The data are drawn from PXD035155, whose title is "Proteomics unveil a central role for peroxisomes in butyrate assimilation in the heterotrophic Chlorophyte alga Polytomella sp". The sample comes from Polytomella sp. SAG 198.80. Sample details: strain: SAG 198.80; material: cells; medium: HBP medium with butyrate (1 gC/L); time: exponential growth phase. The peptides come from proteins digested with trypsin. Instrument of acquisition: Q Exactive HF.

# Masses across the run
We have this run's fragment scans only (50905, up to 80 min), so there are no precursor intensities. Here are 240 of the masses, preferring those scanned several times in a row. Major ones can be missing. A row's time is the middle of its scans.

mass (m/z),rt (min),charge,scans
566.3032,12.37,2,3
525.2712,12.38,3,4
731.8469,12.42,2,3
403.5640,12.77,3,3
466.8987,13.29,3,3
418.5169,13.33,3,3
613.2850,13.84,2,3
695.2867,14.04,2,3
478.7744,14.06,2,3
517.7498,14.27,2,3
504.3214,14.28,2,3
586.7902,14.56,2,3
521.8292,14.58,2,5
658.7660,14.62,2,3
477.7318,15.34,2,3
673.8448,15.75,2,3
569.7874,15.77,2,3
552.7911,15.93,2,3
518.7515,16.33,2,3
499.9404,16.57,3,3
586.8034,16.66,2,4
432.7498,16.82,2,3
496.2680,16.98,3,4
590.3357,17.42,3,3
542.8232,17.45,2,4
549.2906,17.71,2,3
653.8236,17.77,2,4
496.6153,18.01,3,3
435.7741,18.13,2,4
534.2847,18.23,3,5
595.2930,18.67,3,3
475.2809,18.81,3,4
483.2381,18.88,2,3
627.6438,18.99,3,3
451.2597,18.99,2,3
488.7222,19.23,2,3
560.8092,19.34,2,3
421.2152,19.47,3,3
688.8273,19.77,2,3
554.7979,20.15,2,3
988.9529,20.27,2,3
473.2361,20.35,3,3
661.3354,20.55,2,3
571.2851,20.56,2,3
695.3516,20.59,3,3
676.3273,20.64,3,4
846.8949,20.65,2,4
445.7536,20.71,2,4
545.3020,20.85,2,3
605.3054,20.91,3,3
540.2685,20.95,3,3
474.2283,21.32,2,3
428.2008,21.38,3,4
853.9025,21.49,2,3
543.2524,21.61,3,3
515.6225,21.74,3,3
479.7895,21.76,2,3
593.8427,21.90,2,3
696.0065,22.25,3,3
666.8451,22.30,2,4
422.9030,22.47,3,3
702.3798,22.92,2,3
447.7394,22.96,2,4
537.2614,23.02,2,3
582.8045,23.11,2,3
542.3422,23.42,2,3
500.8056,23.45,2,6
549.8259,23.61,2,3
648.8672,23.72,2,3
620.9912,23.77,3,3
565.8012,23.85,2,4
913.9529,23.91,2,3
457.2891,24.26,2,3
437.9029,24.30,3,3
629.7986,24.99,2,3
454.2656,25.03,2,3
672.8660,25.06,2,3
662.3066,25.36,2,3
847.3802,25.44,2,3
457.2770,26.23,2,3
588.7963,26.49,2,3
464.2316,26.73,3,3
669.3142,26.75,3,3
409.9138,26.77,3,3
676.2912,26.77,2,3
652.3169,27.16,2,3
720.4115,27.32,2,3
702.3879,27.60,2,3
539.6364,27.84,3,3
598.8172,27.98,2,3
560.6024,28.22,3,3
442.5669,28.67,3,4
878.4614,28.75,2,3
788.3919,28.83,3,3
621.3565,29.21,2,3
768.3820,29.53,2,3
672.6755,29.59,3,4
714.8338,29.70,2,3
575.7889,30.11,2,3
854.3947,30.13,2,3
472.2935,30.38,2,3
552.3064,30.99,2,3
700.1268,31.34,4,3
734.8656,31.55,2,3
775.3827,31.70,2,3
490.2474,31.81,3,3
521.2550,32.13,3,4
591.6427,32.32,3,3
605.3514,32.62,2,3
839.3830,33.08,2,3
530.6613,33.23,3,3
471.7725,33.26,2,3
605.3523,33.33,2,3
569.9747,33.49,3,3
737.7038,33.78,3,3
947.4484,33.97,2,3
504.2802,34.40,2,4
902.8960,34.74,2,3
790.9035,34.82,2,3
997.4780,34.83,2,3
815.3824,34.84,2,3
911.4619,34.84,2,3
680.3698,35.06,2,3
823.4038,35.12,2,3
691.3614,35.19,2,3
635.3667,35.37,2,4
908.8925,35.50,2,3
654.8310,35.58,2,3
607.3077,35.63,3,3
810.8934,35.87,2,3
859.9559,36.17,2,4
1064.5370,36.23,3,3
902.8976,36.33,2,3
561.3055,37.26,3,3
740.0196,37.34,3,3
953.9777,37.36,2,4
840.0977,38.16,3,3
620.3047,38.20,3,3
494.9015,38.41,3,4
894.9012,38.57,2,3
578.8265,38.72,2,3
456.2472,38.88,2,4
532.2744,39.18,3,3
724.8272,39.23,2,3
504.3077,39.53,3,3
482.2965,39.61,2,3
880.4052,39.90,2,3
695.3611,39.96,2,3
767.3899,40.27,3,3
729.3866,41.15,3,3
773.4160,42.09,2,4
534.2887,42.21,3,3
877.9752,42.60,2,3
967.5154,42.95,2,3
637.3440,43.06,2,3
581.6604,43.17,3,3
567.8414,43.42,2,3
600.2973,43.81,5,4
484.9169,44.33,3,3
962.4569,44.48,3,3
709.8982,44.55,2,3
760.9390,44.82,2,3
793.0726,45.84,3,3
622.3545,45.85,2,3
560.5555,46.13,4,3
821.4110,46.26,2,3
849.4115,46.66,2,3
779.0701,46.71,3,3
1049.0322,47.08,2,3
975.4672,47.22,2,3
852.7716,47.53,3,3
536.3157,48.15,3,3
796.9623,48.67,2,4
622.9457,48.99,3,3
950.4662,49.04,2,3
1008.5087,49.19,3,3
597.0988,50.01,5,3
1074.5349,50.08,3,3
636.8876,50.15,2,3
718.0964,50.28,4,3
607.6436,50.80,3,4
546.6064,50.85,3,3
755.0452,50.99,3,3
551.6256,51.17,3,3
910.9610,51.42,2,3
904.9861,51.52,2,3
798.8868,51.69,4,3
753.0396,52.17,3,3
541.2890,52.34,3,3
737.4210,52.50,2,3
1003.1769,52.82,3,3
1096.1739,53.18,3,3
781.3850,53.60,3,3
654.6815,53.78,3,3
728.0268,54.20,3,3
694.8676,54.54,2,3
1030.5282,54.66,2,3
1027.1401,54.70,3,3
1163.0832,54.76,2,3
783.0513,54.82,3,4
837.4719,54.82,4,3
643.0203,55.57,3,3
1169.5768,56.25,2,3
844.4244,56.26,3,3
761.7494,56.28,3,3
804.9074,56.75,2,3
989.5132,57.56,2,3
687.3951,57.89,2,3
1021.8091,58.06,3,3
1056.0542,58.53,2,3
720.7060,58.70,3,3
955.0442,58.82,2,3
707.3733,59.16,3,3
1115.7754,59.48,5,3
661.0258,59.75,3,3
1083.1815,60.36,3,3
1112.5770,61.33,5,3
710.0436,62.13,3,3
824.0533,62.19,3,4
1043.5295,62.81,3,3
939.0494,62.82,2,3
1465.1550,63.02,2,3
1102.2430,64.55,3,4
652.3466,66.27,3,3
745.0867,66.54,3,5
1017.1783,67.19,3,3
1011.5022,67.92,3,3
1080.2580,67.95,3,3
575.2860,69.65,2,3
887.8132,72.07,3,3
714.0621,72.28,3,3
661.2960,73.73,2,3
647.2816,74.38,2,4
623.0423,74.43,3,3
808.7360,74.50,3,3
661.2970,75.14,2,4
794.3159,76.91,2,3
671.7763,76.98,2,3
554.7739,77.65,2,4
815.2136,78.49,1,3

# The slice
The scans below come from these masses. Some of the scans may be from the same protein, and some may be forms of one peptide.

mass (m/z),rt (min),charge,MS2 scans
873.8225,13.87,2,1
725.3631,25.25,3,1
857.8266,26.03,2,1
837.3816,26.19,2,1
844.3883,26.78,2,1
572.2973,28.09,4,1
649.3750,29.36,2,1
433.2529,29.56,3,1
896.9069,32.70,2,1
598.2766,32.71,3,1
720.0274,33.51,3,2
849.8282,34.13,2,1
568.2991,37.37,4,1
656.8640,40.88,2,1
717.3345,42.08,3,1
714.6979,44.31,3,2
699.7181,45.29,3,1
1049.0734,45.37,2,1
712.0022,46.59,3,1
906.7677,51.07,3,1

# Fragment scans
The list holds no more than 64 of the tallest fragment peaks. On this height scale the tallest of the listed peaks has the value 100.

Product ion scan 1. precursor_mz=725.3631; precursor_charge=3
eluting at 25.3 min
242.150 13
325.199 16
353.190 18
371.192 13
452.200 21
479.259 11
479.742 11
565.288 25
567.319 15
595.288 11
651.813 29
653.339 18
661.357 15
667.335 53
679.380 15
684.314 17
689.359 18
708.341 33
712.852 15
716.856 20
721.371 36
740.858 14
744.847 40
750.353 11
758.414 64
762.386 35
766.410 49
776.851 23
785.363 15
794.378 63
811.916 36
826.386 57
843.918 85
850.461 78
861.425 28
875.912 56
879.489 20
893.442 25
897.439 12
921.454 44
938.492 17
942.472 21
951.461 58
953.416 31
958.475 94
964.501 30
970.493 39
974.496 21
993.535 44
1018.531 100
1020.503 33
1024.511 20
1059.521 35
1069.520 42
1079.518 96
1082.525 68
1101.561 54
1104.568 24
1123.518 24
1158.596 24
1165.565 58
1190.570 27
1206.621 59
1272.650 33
Candidate: VAGPVVVADHM(ox)GGAAM(ox)YELVR (confidence 0.90)
What each peak is: 661.357 y5-H2O, 679.380 y5, 744.847 y14-CH4SO(2+), 776.851 y14(2+), 794.378 y15-CH4SO(2+), 826.386 y15(2+), 843.918 y16-CH4SO(2+), 875.912 y16(2+), 897.439 y7, 951.461 y8-NH3, 1018.531 y10-CH4SO, 1082.525 y10, 1165.565 y11-CH4SO

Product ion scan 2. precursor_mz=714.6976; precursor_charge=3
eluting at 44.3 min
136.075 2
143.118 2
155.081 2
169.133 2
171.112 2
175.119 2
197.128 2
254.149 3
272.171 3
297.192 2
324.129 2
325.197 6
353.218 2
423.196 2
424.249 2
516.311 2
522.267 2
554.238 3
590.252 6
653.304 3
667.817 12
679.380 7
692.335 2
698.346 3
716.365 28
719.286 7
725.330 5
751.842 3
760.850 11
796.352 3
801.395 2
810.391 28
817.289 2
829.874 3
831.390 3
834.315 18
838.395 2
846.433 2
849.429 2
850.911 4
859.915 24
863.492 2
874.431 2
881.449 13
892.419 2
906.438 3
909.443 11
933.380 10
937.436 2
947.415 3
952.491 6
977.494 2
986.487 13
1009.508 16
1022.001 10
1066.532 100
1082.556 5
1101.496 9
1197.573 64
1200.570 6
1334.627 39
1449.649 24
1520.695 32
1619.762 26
Compared with scan 1, this peptide measures about 32.00 Da lighter. Recurring here: scan 1's y5. Moved by the same mass, divided by the ion's charge: scan 1's y14(2+) to 760.850, y15(2+) to 810.391, y16(2+) to 859.915.
Candidate: VAGPVVVADHMGGAAMYELVR (confidence 0.99)
What each peak is: 136.075 imm(Y), 143.118 a2, 155.081 int GP, 169.133 int PV-CO, 171.112 b2, 175.119 y1, 197.128 int PV, 254.149 int GPV, 324.129 int ADH, 353.218 int GPVV, 423.196 int VADH, 424.249 b5, 516.311 y4, 667.817 y12(2+), 679.380 y5, 725.330 y13(2+), 751.842 y14-H2O(2+), 760.850 y14(2+), 810.391 y15(2+), 850.911 y16-H2O(2+), 859.915 y16(2+), 881.449 y7, 909.443 y17(2+), 952.491 y8, 977.494 y19-H2O(2+), 986.487 y19(2+), 1009.508 y9, 1022.001 y20(2+), 1066.532 y10, 1197.573 y11, 1334.627 y12, 1449.649 y13, 1520.695 y14, 1619.762 y15

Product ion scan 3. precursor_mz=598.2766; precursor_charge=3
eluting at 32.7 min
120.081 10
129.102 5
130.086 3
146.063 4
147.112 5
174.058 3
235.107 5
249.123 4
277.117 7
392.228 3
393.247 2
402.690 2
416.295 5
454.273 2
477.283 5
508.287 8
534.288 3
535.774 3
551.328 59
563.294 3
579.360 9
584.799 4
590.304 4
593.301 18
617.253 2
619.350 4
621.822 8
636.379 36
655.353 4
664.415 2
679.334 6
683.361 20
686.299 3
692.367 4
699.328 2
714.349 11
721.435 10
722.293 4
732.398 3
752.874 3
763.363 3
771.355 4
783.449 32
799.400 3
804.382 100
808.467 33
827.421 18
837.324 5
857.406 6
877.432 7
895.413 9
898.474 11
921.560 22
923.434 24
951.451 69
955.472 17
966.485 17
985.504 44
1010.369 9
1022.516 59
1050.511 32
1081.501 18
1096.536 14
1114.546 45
Candidate: (ac)-MDFDKESDFGYIRK (confidence 0.99)
What each peak is: 120.081 imm(F), 129.102 y1-H2O, 130.086 y1-NH3, 146.063 a1, 147.112 y1, 174.058 b1, 392.228 y6(2+), 416.295 y3, 579.360 y4, 619.350 y5-NH3, 621.822 y10(2+), 636.379 y5, 679.334 y11(2+), 752.874 y12(2+), 783.449 y6, 898.474 y7, 985.504 y8, 1010.369 b8, 1096.536 y9-H2O, 1114.546 y9

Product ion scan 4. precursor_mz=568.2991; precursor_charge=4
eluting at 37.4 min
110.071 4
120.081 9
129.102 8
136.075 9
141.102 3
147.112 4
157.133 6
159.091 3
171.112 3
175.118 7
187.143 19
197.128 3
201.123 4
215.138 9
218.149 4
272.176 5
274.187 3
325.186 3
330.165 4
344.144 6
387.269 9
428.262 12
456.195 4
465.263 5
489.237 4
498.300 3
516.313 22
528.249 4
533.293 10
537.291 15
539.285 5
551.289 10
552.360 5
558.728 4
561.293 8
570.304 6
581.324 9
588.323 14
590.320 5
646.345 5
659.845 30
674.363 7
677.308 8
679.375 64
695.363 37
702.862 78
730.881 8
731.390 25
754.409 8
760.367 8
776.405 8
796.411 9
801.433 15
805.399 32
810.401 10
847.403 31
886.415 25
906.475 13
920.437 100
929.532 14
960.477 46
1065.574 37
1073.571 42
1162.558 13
Compared with scan 2, the neutral mass is about 128.10 Da heavier. The peaks in common include scan 2's y1, y4, y5 and y15(2+).
Candidate: KVAGPVVVADHMGGAAMYELVR (confidence 0.90)
What each peak is: 110.071 imm(H), 136.075 imm(Y), 141.102 b3-H2O(2+), 175.118 y1, 274.187 y2, 325.186 int VAGP, 387.269 y3, 498.300 y4-H2O, 516.313 y4, 552.360 b6, 581.324 int PVVVAD, 659.845 b14(2+), 679.375 y5, 695.363 b15(2+), 730.881 b16(2+), 796.411 b17(2+), 810.401 y15(2+)

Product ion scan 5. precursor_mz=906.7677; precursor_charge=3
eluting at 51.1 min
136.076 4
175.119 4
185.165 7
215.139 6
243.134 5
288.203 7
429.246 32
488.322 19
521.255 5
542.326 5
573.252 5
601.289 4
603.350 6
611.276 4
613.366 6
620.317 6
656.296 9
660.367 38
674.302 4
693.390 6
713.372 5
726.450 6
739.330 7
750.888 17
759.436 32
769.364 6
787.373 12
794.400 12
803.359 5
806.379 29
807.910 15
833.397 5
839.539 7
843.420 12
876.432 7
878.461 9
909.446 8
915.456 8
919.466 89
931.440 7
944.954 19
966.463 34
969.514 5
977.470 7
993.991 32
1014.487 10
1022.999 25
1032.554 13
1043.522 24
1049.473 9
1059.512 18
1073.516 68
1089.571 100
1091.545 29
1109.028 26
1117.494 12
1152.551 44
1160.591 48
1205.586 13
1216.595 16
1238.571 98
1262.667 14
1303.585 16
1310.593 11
Candidate: LEGDSATIQVYEETAGLC(cam)VGDIVTR plus a sodium ion in place of a proton (+21.982 Da), site not determined (confidence 0.90)
What each peak is: 136.076 imm(Y), 175.119 y1, 215.139 a2, 243.134 b2, 488.322 y4, 573.252 b6, 603.350 y5, 656.296 b7-H2O, 660.367 y6, 674.302 b7, 759.436 y7, 769.364 b8-H2O, 787.373 b8, 915.456 b9, 919.466 y8, 966.463 y17(2+), 1014.487 y18-NH3(2+), 1022.999 y18(2+), 1032.554 y9, 1073.516 y19(2+), 1089.571 y10, 1109.028 y20(2+), 1152.551 y21(2+), 1160.591 y11, 1238.571 y23(2+), 1310.593 b12-H2O

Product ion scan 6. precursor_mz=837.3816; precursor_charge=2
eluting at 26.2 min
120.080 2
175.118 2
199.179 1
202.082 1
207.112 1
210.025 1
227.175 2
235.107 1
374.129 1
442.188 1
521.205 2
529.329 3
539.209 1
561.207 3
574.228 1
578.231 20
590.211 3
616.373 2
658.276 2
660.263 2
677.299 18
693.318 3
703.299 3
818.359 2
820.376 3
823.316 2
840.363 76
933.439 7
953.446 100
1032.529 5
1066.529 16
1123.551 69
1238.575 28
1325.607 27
Candidate: FSNSDGIIYVGC(cam)GER (confidence 0.99)
What each peak is: 120.080 imm(F), 175.118 y1, 199.179 int II-CO, 202.082 int SN, 207.112 a2, 227.175 int II, 235.107 b2, 374.129 int NSDG, 561.207 y5-NH3, 578.231 y5, 677.299 y6, 703.299 b7-H2O, 840.363 y7, 953.446 y8, 1066.529 y9, 1123.551 y10, 1238.575 y11, 1325.607 y12

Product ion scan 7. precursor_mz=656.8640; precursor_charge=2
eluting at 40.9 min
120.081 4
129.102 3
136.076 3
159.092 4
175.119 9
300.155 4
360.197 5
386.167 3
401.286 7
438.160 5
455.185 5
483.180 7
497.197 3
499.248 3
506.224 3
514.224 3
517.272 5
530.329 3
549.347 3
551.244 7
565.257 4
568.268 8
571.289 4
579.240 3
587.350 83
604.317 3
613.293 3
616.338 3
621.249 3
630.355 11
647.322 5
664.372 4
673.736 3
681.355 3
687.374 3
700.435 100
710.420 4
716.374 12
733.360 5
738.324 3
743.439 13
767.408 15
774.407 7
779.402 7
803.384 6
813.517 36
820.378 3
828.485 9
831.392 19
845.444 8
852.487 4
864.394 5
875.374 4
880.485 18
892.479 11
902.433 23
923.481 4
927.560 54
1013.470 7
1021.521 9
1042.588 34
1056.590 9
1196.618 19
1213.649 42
Candidate: VGNDNLIGEIIR (confidence 0.99)
What each peak is: 129.102 a2, 175.119 y1, 300.155 int IGE, 386.167 b4, 401.286 y3, 483.180 b5-NH3, 530.329 y4, 587.350 y5, 613.293 b6, 700.435 y6, 813.517 y7, 927.560 y8, 1042.588 y9, 1196.618 y11-NH3, 1213.649 y11

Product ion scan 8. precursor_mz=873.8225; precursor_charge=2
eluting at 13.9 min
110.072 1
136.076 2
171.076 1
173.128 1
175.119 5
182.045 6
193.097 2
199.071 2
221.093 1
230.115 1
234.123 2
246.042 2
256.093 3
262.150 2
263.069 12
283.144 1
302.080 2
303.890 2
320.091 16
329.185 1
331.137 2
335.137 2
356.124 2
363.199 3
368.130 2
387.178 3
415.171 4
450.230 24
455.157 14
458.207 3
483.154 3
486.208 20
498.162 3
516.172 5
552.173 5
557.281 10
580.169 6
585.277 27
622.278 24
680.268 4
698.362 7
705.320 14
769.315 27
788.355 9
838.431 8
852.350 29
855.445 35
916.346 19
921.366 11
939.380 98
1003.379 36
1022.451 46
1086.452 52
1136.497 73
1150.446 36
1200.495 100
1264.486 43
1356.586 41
Candidate: DM(ox)GYNFSMM(diox)GDSTSR (confidence 0.50) or DM(ox)GYNFSM(diox)MGDSTSR (confidence 0.40)
What each peak is (best match): 136.076 imm(Y), 175.119 y1, 199.071 b2-CH4SO, 256.093 b3-CH4SO, 262.150 y2, 263.069 b2, 302.080 b3-H2O, 320.091 b3, 363.199 y3, 368.130 int M(ox)GY, 450.230 y4, 455.157 a4, 483.154 b4, 580.169 b5-NH3, 622.278 y6, 680.268 b6-CH4SO, 916.346 y8, 1003.379 y9, 1150.446 y10, 1264.486 y11

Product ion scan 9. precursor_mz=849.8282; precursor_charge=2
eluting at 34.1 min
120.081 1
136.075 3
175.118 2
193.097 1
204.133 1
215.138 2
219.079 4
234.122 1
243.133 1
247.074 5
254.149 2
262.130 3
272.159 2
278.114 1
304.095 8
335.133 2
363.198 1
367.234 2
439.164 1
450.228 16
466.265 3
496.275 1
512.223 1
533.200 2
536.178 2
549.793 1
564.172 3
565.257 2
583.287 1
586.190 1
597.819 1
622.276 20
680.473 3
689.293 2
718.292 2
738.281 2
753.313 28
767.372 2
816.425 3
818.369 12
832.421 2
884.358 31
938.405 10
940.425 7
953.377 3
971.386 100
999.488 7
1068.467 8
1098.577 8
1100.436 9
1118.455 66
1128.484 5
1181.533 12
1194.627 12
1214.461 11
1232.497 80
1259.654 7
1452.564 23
Candidate: DMGYNFSMMGDSTSR (confidence 0.99)
What each peak is: 120.081 imm(F), 136.075 imm(Y), 175.118 y1, 219.079 a2, 247.074 b2, 278.114 int YN, 304.095 b3, 335.133 int GYN, 363.198 y3, 450.228 y4, 564.172 b5-NH3, 565.257 y5, 622.276 y6, 753.313 y7, 884.358 y8, 953.377 y9-H2O, 971.386 y9, 1100.436 y10-H2O, 1118.455 y10, 1232.497 y11

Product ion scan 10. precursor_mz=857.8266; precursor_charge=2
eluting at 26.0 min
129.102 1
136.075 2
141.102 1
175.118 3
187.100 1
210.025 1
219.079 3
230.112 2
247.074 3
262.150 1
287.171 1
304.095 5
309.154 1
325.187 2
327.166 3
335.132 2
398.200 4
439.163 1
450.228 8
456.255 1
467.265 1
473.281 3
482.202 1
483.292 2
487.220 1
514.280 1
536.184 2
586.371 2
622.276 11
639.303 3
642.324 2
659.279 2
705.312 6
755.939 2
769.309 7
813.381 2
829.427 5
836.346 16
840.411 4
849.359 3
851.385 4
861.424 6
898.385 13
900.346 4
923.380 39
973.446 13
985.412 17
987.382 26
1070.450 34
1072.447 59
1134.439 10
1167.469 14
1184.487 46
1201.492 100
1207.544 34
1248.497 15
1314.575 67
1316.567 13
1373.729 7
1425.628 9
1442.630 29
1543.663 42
Compared with scan 9, the neutral mass is about 16.00 Da heavier. Shared peaks include scan 9's b2, b3, y1, y4 and y6. Shifted by that mass: that scan's y7 to 769.309, y8 to 900.346, y9 to 987.382, y11 to 1248.497.
Candidate: DMGYNFSMM(ox)GDSTSR (confidence 0.85)
What each peak is: 136.075 imm(Y), 175.118 y1, 219.079 a2, 247.074 b2, 262.150 y2, 304.095 b3, 450.228 y4, 622.276 y6, 705.312 y7-CH4SO, 769.309 y7, 836.346 y8-CH4SO, 900.346 y8, 923.380 y9-CH4SO, 987.382 y9, 1070.450 y10-CH4SO, 1184.487 y11-CH4SO, 1248.497 y11

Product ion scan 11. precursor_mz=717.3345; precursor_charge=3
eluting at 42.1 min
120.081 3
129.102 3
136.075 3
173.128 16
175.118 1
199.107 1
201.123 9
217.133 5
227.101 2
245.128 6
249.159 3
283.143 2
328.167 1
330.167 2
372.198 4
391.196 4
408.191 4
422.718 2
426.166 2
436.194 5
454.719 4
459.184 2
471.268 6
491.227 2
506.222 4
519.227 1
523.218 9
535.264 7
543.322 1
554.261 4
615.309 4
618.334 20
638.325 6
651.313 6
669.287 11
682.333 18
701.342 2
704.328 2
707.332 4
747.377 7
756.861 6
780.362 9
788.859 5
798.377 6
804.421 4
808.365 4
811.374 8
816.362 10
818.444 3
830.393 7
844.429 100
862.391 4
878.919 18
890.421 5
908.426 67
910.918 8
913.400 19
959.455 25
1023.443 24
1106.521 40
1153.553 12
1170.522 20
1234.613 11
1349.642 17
Candidate: SLEPFYDKFDPEFVNM(ox)R (confidence 0.99)
What each peak is: 120.081 imm(F), 136.075 imm(Y), 173.128 a2, 175.118 y1, 201.123 b2, 330.167 b3, 372.198 y3-CH4SO, 391.196 int DKF, 408.191 int PFY, 422.718 y7-CH4SO(2+), 426.166 int FYD, 436.194 y3, 454.719 y7(2+), 471.268 y4-CH4SO, 506.222 int DKFD, 523.218 int PFYD, 535.264 y4, 554.261 int FYDK, 618.334 y5-CH4SO, 651.313 int PFYDK, 682.333 y5, 707.332 y11(2+), 747.377 y6-CH4SO, 756.861 y12-CH4SO(2+), 788.859 y12(2+), 798.377 int PFYDKF, 808.365 b13(2+), 811.374 y6, 830.393 y13-CH4SO(2+), 844.429 y7-CH4SO, 862.391 y13(2+), 878.919 y14-CH4SO(2+), 890.421 y7-H2O, 908.426 y7, 910.918 y14(2+), 959.455 y8-CH4SO, 1106.521 y9-CH4SO, 1170.522 y9, 1234.613 y10-CH4SO, 1349.642 y11-CH4SO

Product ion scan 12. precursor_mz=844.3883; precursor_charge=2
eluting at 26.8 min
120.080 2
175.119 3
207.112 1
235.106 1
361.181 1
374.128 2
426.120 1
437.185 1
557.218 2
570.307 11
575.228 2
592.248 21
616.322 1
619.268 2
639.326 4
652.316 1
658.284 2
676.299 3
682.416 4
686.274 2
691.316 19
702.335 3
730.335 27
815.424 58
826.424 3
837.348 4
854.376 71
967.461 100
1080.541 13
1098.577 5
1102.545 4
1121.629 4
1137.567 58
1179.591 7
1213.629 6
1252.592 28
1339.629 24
Against scan 6, this peptide measures about 14.01 Da heavier. Recurring here: scan 6's b2 and y1. Shifted by that mass: scan 6's y5 to 592.248, y6 to 691.316, y7 to 854.376, y8 to 967.461, y9 to 1080.541.
Candidate: FSNSDGIIYVGC(pam)GER (confidence 0.75)
What each peak is: 120.080 imm(F), 175.119 y1, 207.112 a2, 235.106 b2, 361.181 y3, 374.128 int NSDG, 575.228 y5-NH3, 592.248 y5, 691.316 y6, 837.348 y7-NH3, 854.376 y7, 967.461 y8, 1080.541 y9, 1137.567 y10, 1252.592 y11, 1339.629 y12

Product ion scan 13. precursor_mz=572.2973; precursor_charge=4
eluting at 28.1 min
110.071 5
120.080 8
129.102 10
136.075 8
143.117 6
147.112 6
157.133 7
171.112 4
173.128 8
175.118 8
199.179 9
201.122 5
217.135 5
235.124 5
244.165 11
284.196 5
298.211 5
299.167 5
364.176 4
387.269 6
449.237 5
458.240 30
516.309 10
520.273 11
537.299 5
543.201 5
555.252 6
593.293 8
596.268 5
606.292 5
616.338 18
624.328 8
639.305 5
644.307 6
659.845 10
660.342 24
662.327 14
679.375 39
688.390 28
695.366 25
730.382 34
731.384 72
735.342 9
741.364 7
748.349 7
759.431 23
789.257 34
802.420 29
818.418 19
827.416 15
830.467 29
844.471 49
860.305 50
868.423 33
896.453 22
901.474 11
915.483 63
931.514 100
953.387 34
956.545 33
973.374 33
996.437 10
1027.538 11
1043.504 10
Relative to scan 4, this peptide measures about 15.99 Da heavier. Shared peaks include scan 4's b14(2+), b15(2+), y1, y3, y4 and y5.
Candidate: KVAGPVVVADHMGGAAM(ox)YELVR (confidence 0.90)
What each peak is: 110.071 imm(H), 136.075 imm(Y), 175.118 y1, 387.269 y3, 516.309 y4, 537.299 b11(2+), 644.307 y18(3+), 659.845 b14(2+), 679.375 y5, 695.366 b15(2+)

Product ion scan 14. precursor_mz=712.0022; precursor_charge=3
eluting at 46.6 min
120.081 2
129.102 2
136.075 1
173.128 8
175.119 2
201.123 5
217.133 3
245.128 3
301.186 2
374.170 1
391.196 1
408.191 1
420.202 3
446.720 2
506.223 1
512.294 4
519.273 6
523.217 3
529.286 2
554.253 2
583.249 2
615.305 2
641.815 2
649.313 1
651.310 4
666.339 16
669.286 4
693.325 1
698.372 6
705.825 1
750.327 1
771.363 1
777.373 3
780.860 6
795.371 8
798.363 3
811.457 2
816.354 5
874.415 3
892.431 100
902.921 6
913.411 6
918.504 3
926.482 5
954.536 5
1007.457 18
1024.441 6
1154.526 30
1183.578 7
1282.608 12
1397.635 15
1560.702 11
Compared with scan 11, the neutral mass is about 16.00 Da lighter. Recurring here: scan 11's b2 and y1. Moved by the same mass: scan 11's y3 to 420.202, y4 to 519.273, y5 to 666.339, y6 to 795.371, y7 to 892.431.
Candidate: SLEPFYDKFDPEFVNMR (confidence 0.99)
What each peak is: 120.081 imm(F), 136.075 imm(Y), 173.128 a2, 175.119 y1, 201.123 b2, 217.133 int PF-CO, 245.128 int PF, 374.170 int EPF, 391.196 int DKF, 408.191 int PFY, 420.202 y3, 446.720 y7(2+), 506.223 int DKFD, 519.273 y4, 523.217 int PFYD, 641.815 y10(2+), 649.313 y5-NH3, 651.310 int PFYDK, 666.339 y5, 777.373 y6-H2O, 780.860 y12(2+), 795.371 y6, 874.415 y7-H2O, 892.431 y7, 902.921 y14(2+), 1007.457 y8, 1154.526 y9, 1282.608 y10, 1397.635 y11, 1560.702 y12

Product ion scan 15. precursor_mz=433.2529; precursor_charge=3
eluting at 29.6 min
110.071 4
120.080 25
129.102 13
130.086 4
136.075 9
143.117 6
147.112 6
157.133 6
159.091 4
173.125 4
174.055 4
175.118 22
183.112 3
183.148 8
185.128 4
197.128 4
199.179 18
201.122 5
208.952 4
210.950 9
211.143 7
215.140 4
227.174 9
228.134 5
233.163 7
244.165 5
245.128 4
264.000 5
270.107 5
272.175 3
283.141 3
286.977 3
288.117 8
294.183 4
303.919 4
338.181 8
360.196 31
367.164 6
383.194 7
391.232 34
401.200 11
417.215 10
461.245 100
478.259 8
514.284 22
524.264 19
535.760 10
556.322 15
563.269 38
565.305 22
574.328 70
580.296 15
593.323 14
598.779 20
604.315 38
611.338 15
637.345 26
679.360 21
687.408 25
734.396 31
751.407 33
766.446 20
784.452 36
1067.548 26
Candidate: LIADTPLLTGQR (confidence 0.99)
What each peak is: 157.133 int IA-CO, 175.118 y1, 183.148 int PL-CO, 185.128 int IA, 197.128 int LT-H2O, 199.179 a2, 211.143 int PL, 215.140 int LT, 227.174 b2, 270.107 int ADT-H2O, 288.117 int ADT, 360.196 y3, 401.200 int IADT, 461.245 y4, 514.284 b5, 556.322 y5-H2O, 574.328 y5, 593.323 b6-H2O, 611.338 b6, 687.408 y6, 766.446 y7-H2O

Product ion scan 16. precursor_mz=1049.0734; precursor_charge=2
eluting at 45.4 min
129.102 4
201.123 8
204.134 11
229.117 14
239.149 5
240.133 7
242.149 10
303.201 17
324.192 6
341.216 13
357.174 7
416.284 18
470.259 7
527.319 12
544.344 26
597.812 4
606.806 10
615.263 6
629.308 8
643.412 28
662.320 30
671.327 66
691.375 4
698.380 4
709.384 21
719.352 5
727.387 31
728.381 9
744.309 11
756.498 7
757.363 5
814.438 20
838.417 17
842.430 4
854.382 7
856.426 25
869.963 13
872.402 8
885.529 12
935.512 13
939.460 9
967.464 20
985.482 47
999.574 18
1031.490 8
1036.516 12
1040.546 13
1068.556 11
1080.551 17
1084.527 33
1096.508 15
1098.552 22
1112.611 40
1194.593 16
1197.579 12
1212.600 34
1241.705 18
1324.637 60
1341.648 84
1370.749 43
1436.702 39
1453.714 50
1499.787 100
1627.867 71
Candidate: EVLQKEEELNEIVQLVGK (confidence 0.99)
What each peak is: 129.102 y1-H2O, 201.123 a2, 204.134 y2, 229.117 b2, 242.149 int LQ, 303.201 y3, 324.192 b3-H2O, 341.216 int VLQ, 357.174 int ELN, 416.284 y4, 470.259 b4, 527.319 y5-NH3, 544.344 y5, 606.806 b10(2+), 643.412 y6, 662.320 b11-H2O(2+), 671.327 b11(2+), 709.384 b6-H2O, 719.352 b12-NH3(2+), 727.387 b6, 756.498 y7, 814.438 y14(2+), 838.417 b7-H2O, 856.426 b7, 869.963 y15-NH3(2+), 885.529 y8, 967.464 b8-H2O, 985.482 b8, 999.574 y9, 1040.546 precursor-NH3(2+), 1080.551 b9-H2O, 1098.552 b9, 1194.593 b10-H2O, 1212.600 b10, 1241.705 y11, 1324.637 b11-NH3, 1341.648 b11, 1370.749 y12, 1436.702 b12-H2O, 1499.787 y13, 1627.867 y14

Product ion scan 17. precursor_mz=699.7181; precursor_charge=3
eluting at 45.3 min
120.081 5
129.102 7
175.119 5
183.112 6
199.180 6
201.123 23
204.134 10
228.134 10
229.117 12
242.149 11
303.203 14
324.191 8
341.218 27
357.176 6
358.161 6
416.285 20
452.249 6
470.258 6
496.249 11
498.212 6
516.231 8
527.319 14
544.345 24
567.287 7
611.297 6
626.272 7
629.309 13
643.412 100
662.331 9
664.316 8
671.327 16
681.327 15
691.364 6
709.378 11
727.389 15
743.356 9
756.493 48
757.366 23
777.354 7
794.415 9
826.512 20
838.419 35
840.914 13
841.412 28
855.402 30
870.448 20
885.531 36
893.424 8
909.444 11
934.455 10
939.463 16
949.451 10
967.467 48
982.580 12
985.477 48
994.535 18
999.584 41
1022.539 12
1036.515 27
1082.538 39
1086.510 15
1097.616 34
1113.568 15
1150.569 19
The same neutral mass as scan 16, in a different charge state and at about the same time. Recurring here: scan 16's y2, y3, y4, y5, y6, y7, y8 and y9.
Candidate: EVLQKEEELNEIVQLVGK (confidence 0.99)
What each peak is: 129.102 y1-H2O, 201.123 a2, 204.134 y2, 228.134 int LN, 229.117 b2, 242.149 int LQ, 303.203 y3, 324.191 b3-H2O, 341.218 int VLQ, 357.176 int ELN, 416.285 y4, 452.249 b4-H2O, 470.258 b4, 516.231 int KEEE, 527.319 y5-NH3, 544.345 y5, 643.412 y6, 662.331 b11-H2O(2+), 671.327 b11(2+), 709.378 b6-H2O, 727.389 b6, 756.493 y7, 838.419 b7-H2O, 885.531 y8, 967.467 b8-H2O, 985.477 b8, 999.584 y9
Probable co-eluting peptide: DLEVEVENMGGQLNAYTGR, 3+, precursor 699.00. Ions: 175.119 y1, 358.161 b3, 496.249 y4, 567.287 y5, 681.327 y6, 794.415 y7, 1036.515 y10

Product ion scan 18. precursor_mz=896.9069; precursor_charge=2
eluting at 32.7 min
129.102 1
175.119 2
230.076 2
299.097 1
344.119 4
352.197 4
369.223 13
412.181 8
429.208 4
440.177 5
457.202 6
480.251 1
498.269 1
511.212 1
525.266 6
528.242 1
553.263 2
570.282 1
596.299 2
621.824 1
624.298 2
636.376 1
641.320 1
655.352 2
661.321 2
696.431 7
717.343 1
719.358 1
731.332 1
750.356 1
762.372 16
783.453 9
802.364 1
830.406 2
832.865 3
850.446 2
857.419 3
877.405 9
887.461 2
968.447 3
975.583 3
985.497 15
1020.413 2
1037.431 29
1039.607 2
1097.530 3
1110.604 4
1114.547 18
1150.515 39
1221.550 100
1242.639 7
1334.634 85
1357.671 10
Same neutral mass as scan 3, at another charge and at about the same time. Recurring here: scan 3's y5, y6, y8, y9 and y10(2+).
Candidate: (ac)-MDFDKESDFGYIRK (confidence 0.90)
What each peak is: 129.102 y1-H2O, 621.824 y10(2+), 636.376 y5, 783.453 y6, 985.497 y8, 1097.530 y9-NH3, 1114.547 y9, 1242.639 y10, 1357.671 y11

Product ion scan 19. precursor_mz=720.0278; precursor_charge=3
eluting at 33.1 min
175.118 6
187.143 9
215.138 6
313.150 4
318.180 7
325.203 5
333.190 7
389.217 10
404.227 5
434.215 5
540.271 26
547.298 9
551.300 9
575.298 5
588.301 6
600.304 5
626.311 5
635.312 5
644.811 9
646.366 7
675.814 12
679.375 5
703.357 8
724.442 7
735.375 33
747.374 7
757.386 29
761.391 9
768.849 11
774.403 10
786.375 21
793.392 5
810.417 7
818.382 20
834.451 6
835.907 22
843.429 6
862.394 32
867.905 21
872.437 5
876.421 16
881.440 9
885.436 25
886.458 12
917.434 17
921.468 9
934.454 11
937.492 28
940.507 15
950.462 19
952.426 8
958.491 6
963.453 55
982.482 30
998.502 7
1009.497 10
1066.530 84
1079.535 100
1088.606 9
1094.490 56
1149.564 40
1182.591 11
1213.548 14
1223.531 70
Compared with scan 1, this peptide measures about 16.01 Da lighter. Shared peaks include scan 1's y5. Shifted by that mass, divided by the ion's charge: that scan's y7 to 881.440, y10 to 1066.530, y14(2+) to 768.849, y15(2+) to 818.382, y16(2+) to 867.905.
Candidate: VAGPVVVADHM(ox)GGAAMYELVR (confidence 0.99)
What each peak is: 175.118 y1, 675.814 y12(2+), 679.375 y5, 768.849 y14(2+), 793.392 y6-NH3, 810.417 y6, 818.382 y15(2+), 867.905 y16(2+), 881.440 y7, 1009.497 y9, 1066.530 y10, 1079.535 precursor(2+), 1149.564 b12, 1213.548 y11
Probable co-eluting peptide: TLEMSDDVLC(cam)VR, 2+, precursor 719.34. Ions: 215.138 b2, 434.215 y3, 547.298 y4, 646.366 y5, 761.391 y6, 876.421 y7, 963.453 y8, 1094.490 y9, 1223.531 y10

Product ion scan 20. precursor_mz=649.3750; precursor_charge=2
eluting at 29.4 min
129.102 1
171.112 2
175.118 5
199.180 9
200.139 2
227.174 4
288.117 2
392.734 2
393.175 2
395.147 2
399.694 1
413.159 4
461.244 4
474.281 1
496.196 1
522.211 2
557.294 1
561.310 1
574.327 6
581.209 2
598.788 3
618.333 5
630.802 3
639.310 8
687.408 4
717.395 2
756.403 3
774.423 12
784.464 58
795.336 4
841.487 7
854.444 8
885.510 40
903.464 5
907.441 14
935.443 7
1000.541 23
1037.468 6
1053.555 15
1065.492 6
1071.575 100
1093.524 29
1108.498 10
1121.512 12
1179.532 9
Same neutral mass as scan 15, in a different charge state and at about the same time. Shared peaks include scan 15's b2, y1, y4, y5 and y6.
Candidate: LIADTPLLTGQR (confidence 0.99)
What each peak is: 175.118 y1, 199.180 a2, 227.174 b2, 288.117 int ADT, 392.734 y7(2+), 461.244 y4, 574.327 y5, 687.408 y6, 784.464 y7, 885.510 y8, 1000.541 y9, 1053.555 y10-H2O, 1071.575 y10

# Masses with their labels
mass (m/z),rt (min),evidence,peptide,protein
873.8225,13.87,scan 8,DM(ox)GYNFSMM(diox)GDSTSR (site uncertain),H(+)-transporting two-sector ATPase (A0A6U0VAK8)
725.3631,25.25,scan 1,VAGPVVVADHM(ox)GGAAM(ox)YELVR,H(+)-transporting two-sector ATPase (A0A6U0VAK8)
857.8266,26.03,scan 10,DMGYNFSMM(ox)GDSTSR,H(+)-transporting two-sector ATPase (A0A6U0VAK8)
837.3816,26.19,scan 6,FSNSDGIIYVGC(cam)GER,H(+)-transporting two-sector ATPase (A0A6U0VAK8)
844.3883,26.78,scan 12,FSNSDGIIYVGC(pam)GER (uncertain),"H(+)-transporting two-sector ATPase (A0A6U0VAK8), if the peptide is right"
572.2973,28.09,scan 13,KVAGPVVVADHMGGAAM(ox)YELVR,H(+)-transporting two-sector ATPase (A0A6U0VAK8)
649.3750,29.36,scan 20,LIADTPLLTGQR,H(+)-transporting two-sector ATPase (A0A6U0VAK8)
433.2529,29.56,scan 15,LIADTPLLTGQR,H(+)-transporting two-sector ATPase (A0A6U0VAK8)
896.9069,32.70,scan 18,(ac)-MDFDKESDFGYIRK,H(+)-transporting two-sector ATPase (A0A6U0VAK8)
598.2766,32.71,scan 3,(ac)-MDFDKESDFGYIRK,H(+)-transporting two-sector ATPase (A0A6U0VAK8)
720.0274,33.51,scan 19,VAGPVVVADHM(ox)GGAAMYELVR,H(+)-transporting two-sector ATPase (A0A6U0VAK8)
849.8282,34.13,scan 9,DMGYNFSMMGDSTSR,H(+)-transporting two-sector ATPase (A0A6U0VAK8)
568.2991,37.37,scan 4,KVAGPVVVADHMGGAAMYELVR,H(+)-transporting two-sector ATPase (A0A6U0VAK8)
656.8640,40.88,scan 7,VGNDNLIGEIIR,H(+)-transporting two-sector ATPase (A0A6U0VAK8)
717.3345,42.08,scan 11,SLEPFYDKFDPEFVNM(ox)R,H(+)-transporting two-sector ATPase (A0A6U0VAK8)
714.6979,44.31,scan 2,VAGPVVVADHMGGAAMYELVR,H(+)-transporting two-sector ATPase (A0A6U0VAK8)
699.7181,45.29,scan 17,EVLQKEEELNEIVQLVGK,H(+)-transporting two-sector ATPase (A0A6U0VAK8)
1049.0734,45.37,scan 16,EVLQKEEELNEIVQLVGK,H(+)-transporting two-sector ATPase (A0A6U0VAK8)
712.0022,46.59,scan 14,SLEPFYDKFDPEFVNMR,H(+)-transporting two-sector ATPase (A0A6U0VAK8)
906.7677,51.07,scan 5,"LEGDSATIQVYEETAGLC(cam)VGDIVTR, carrying a sodium ion in place of a proton (+21.982 Da) at an undetermined site",H(+)-transporting two-sector ATPase (A0A6U0VAK8)

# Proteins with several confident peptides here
- Scans 1, 2, 3, 4, 5, 6, 7, 8, 9, 10, 11, 13, 14, 15, 16, 17, 18, 19 and 20: 10 peptides of H(+)-transporting two-sector ATPase (PPAR00522_LOCUS7494, A0A6U0VAK8, Polytomella parva). These scans cover residues 1-72, 211-222, 256-270, 330-344, 451-467 and 472-489 of its 608 residues. Scan 12 may belong here too.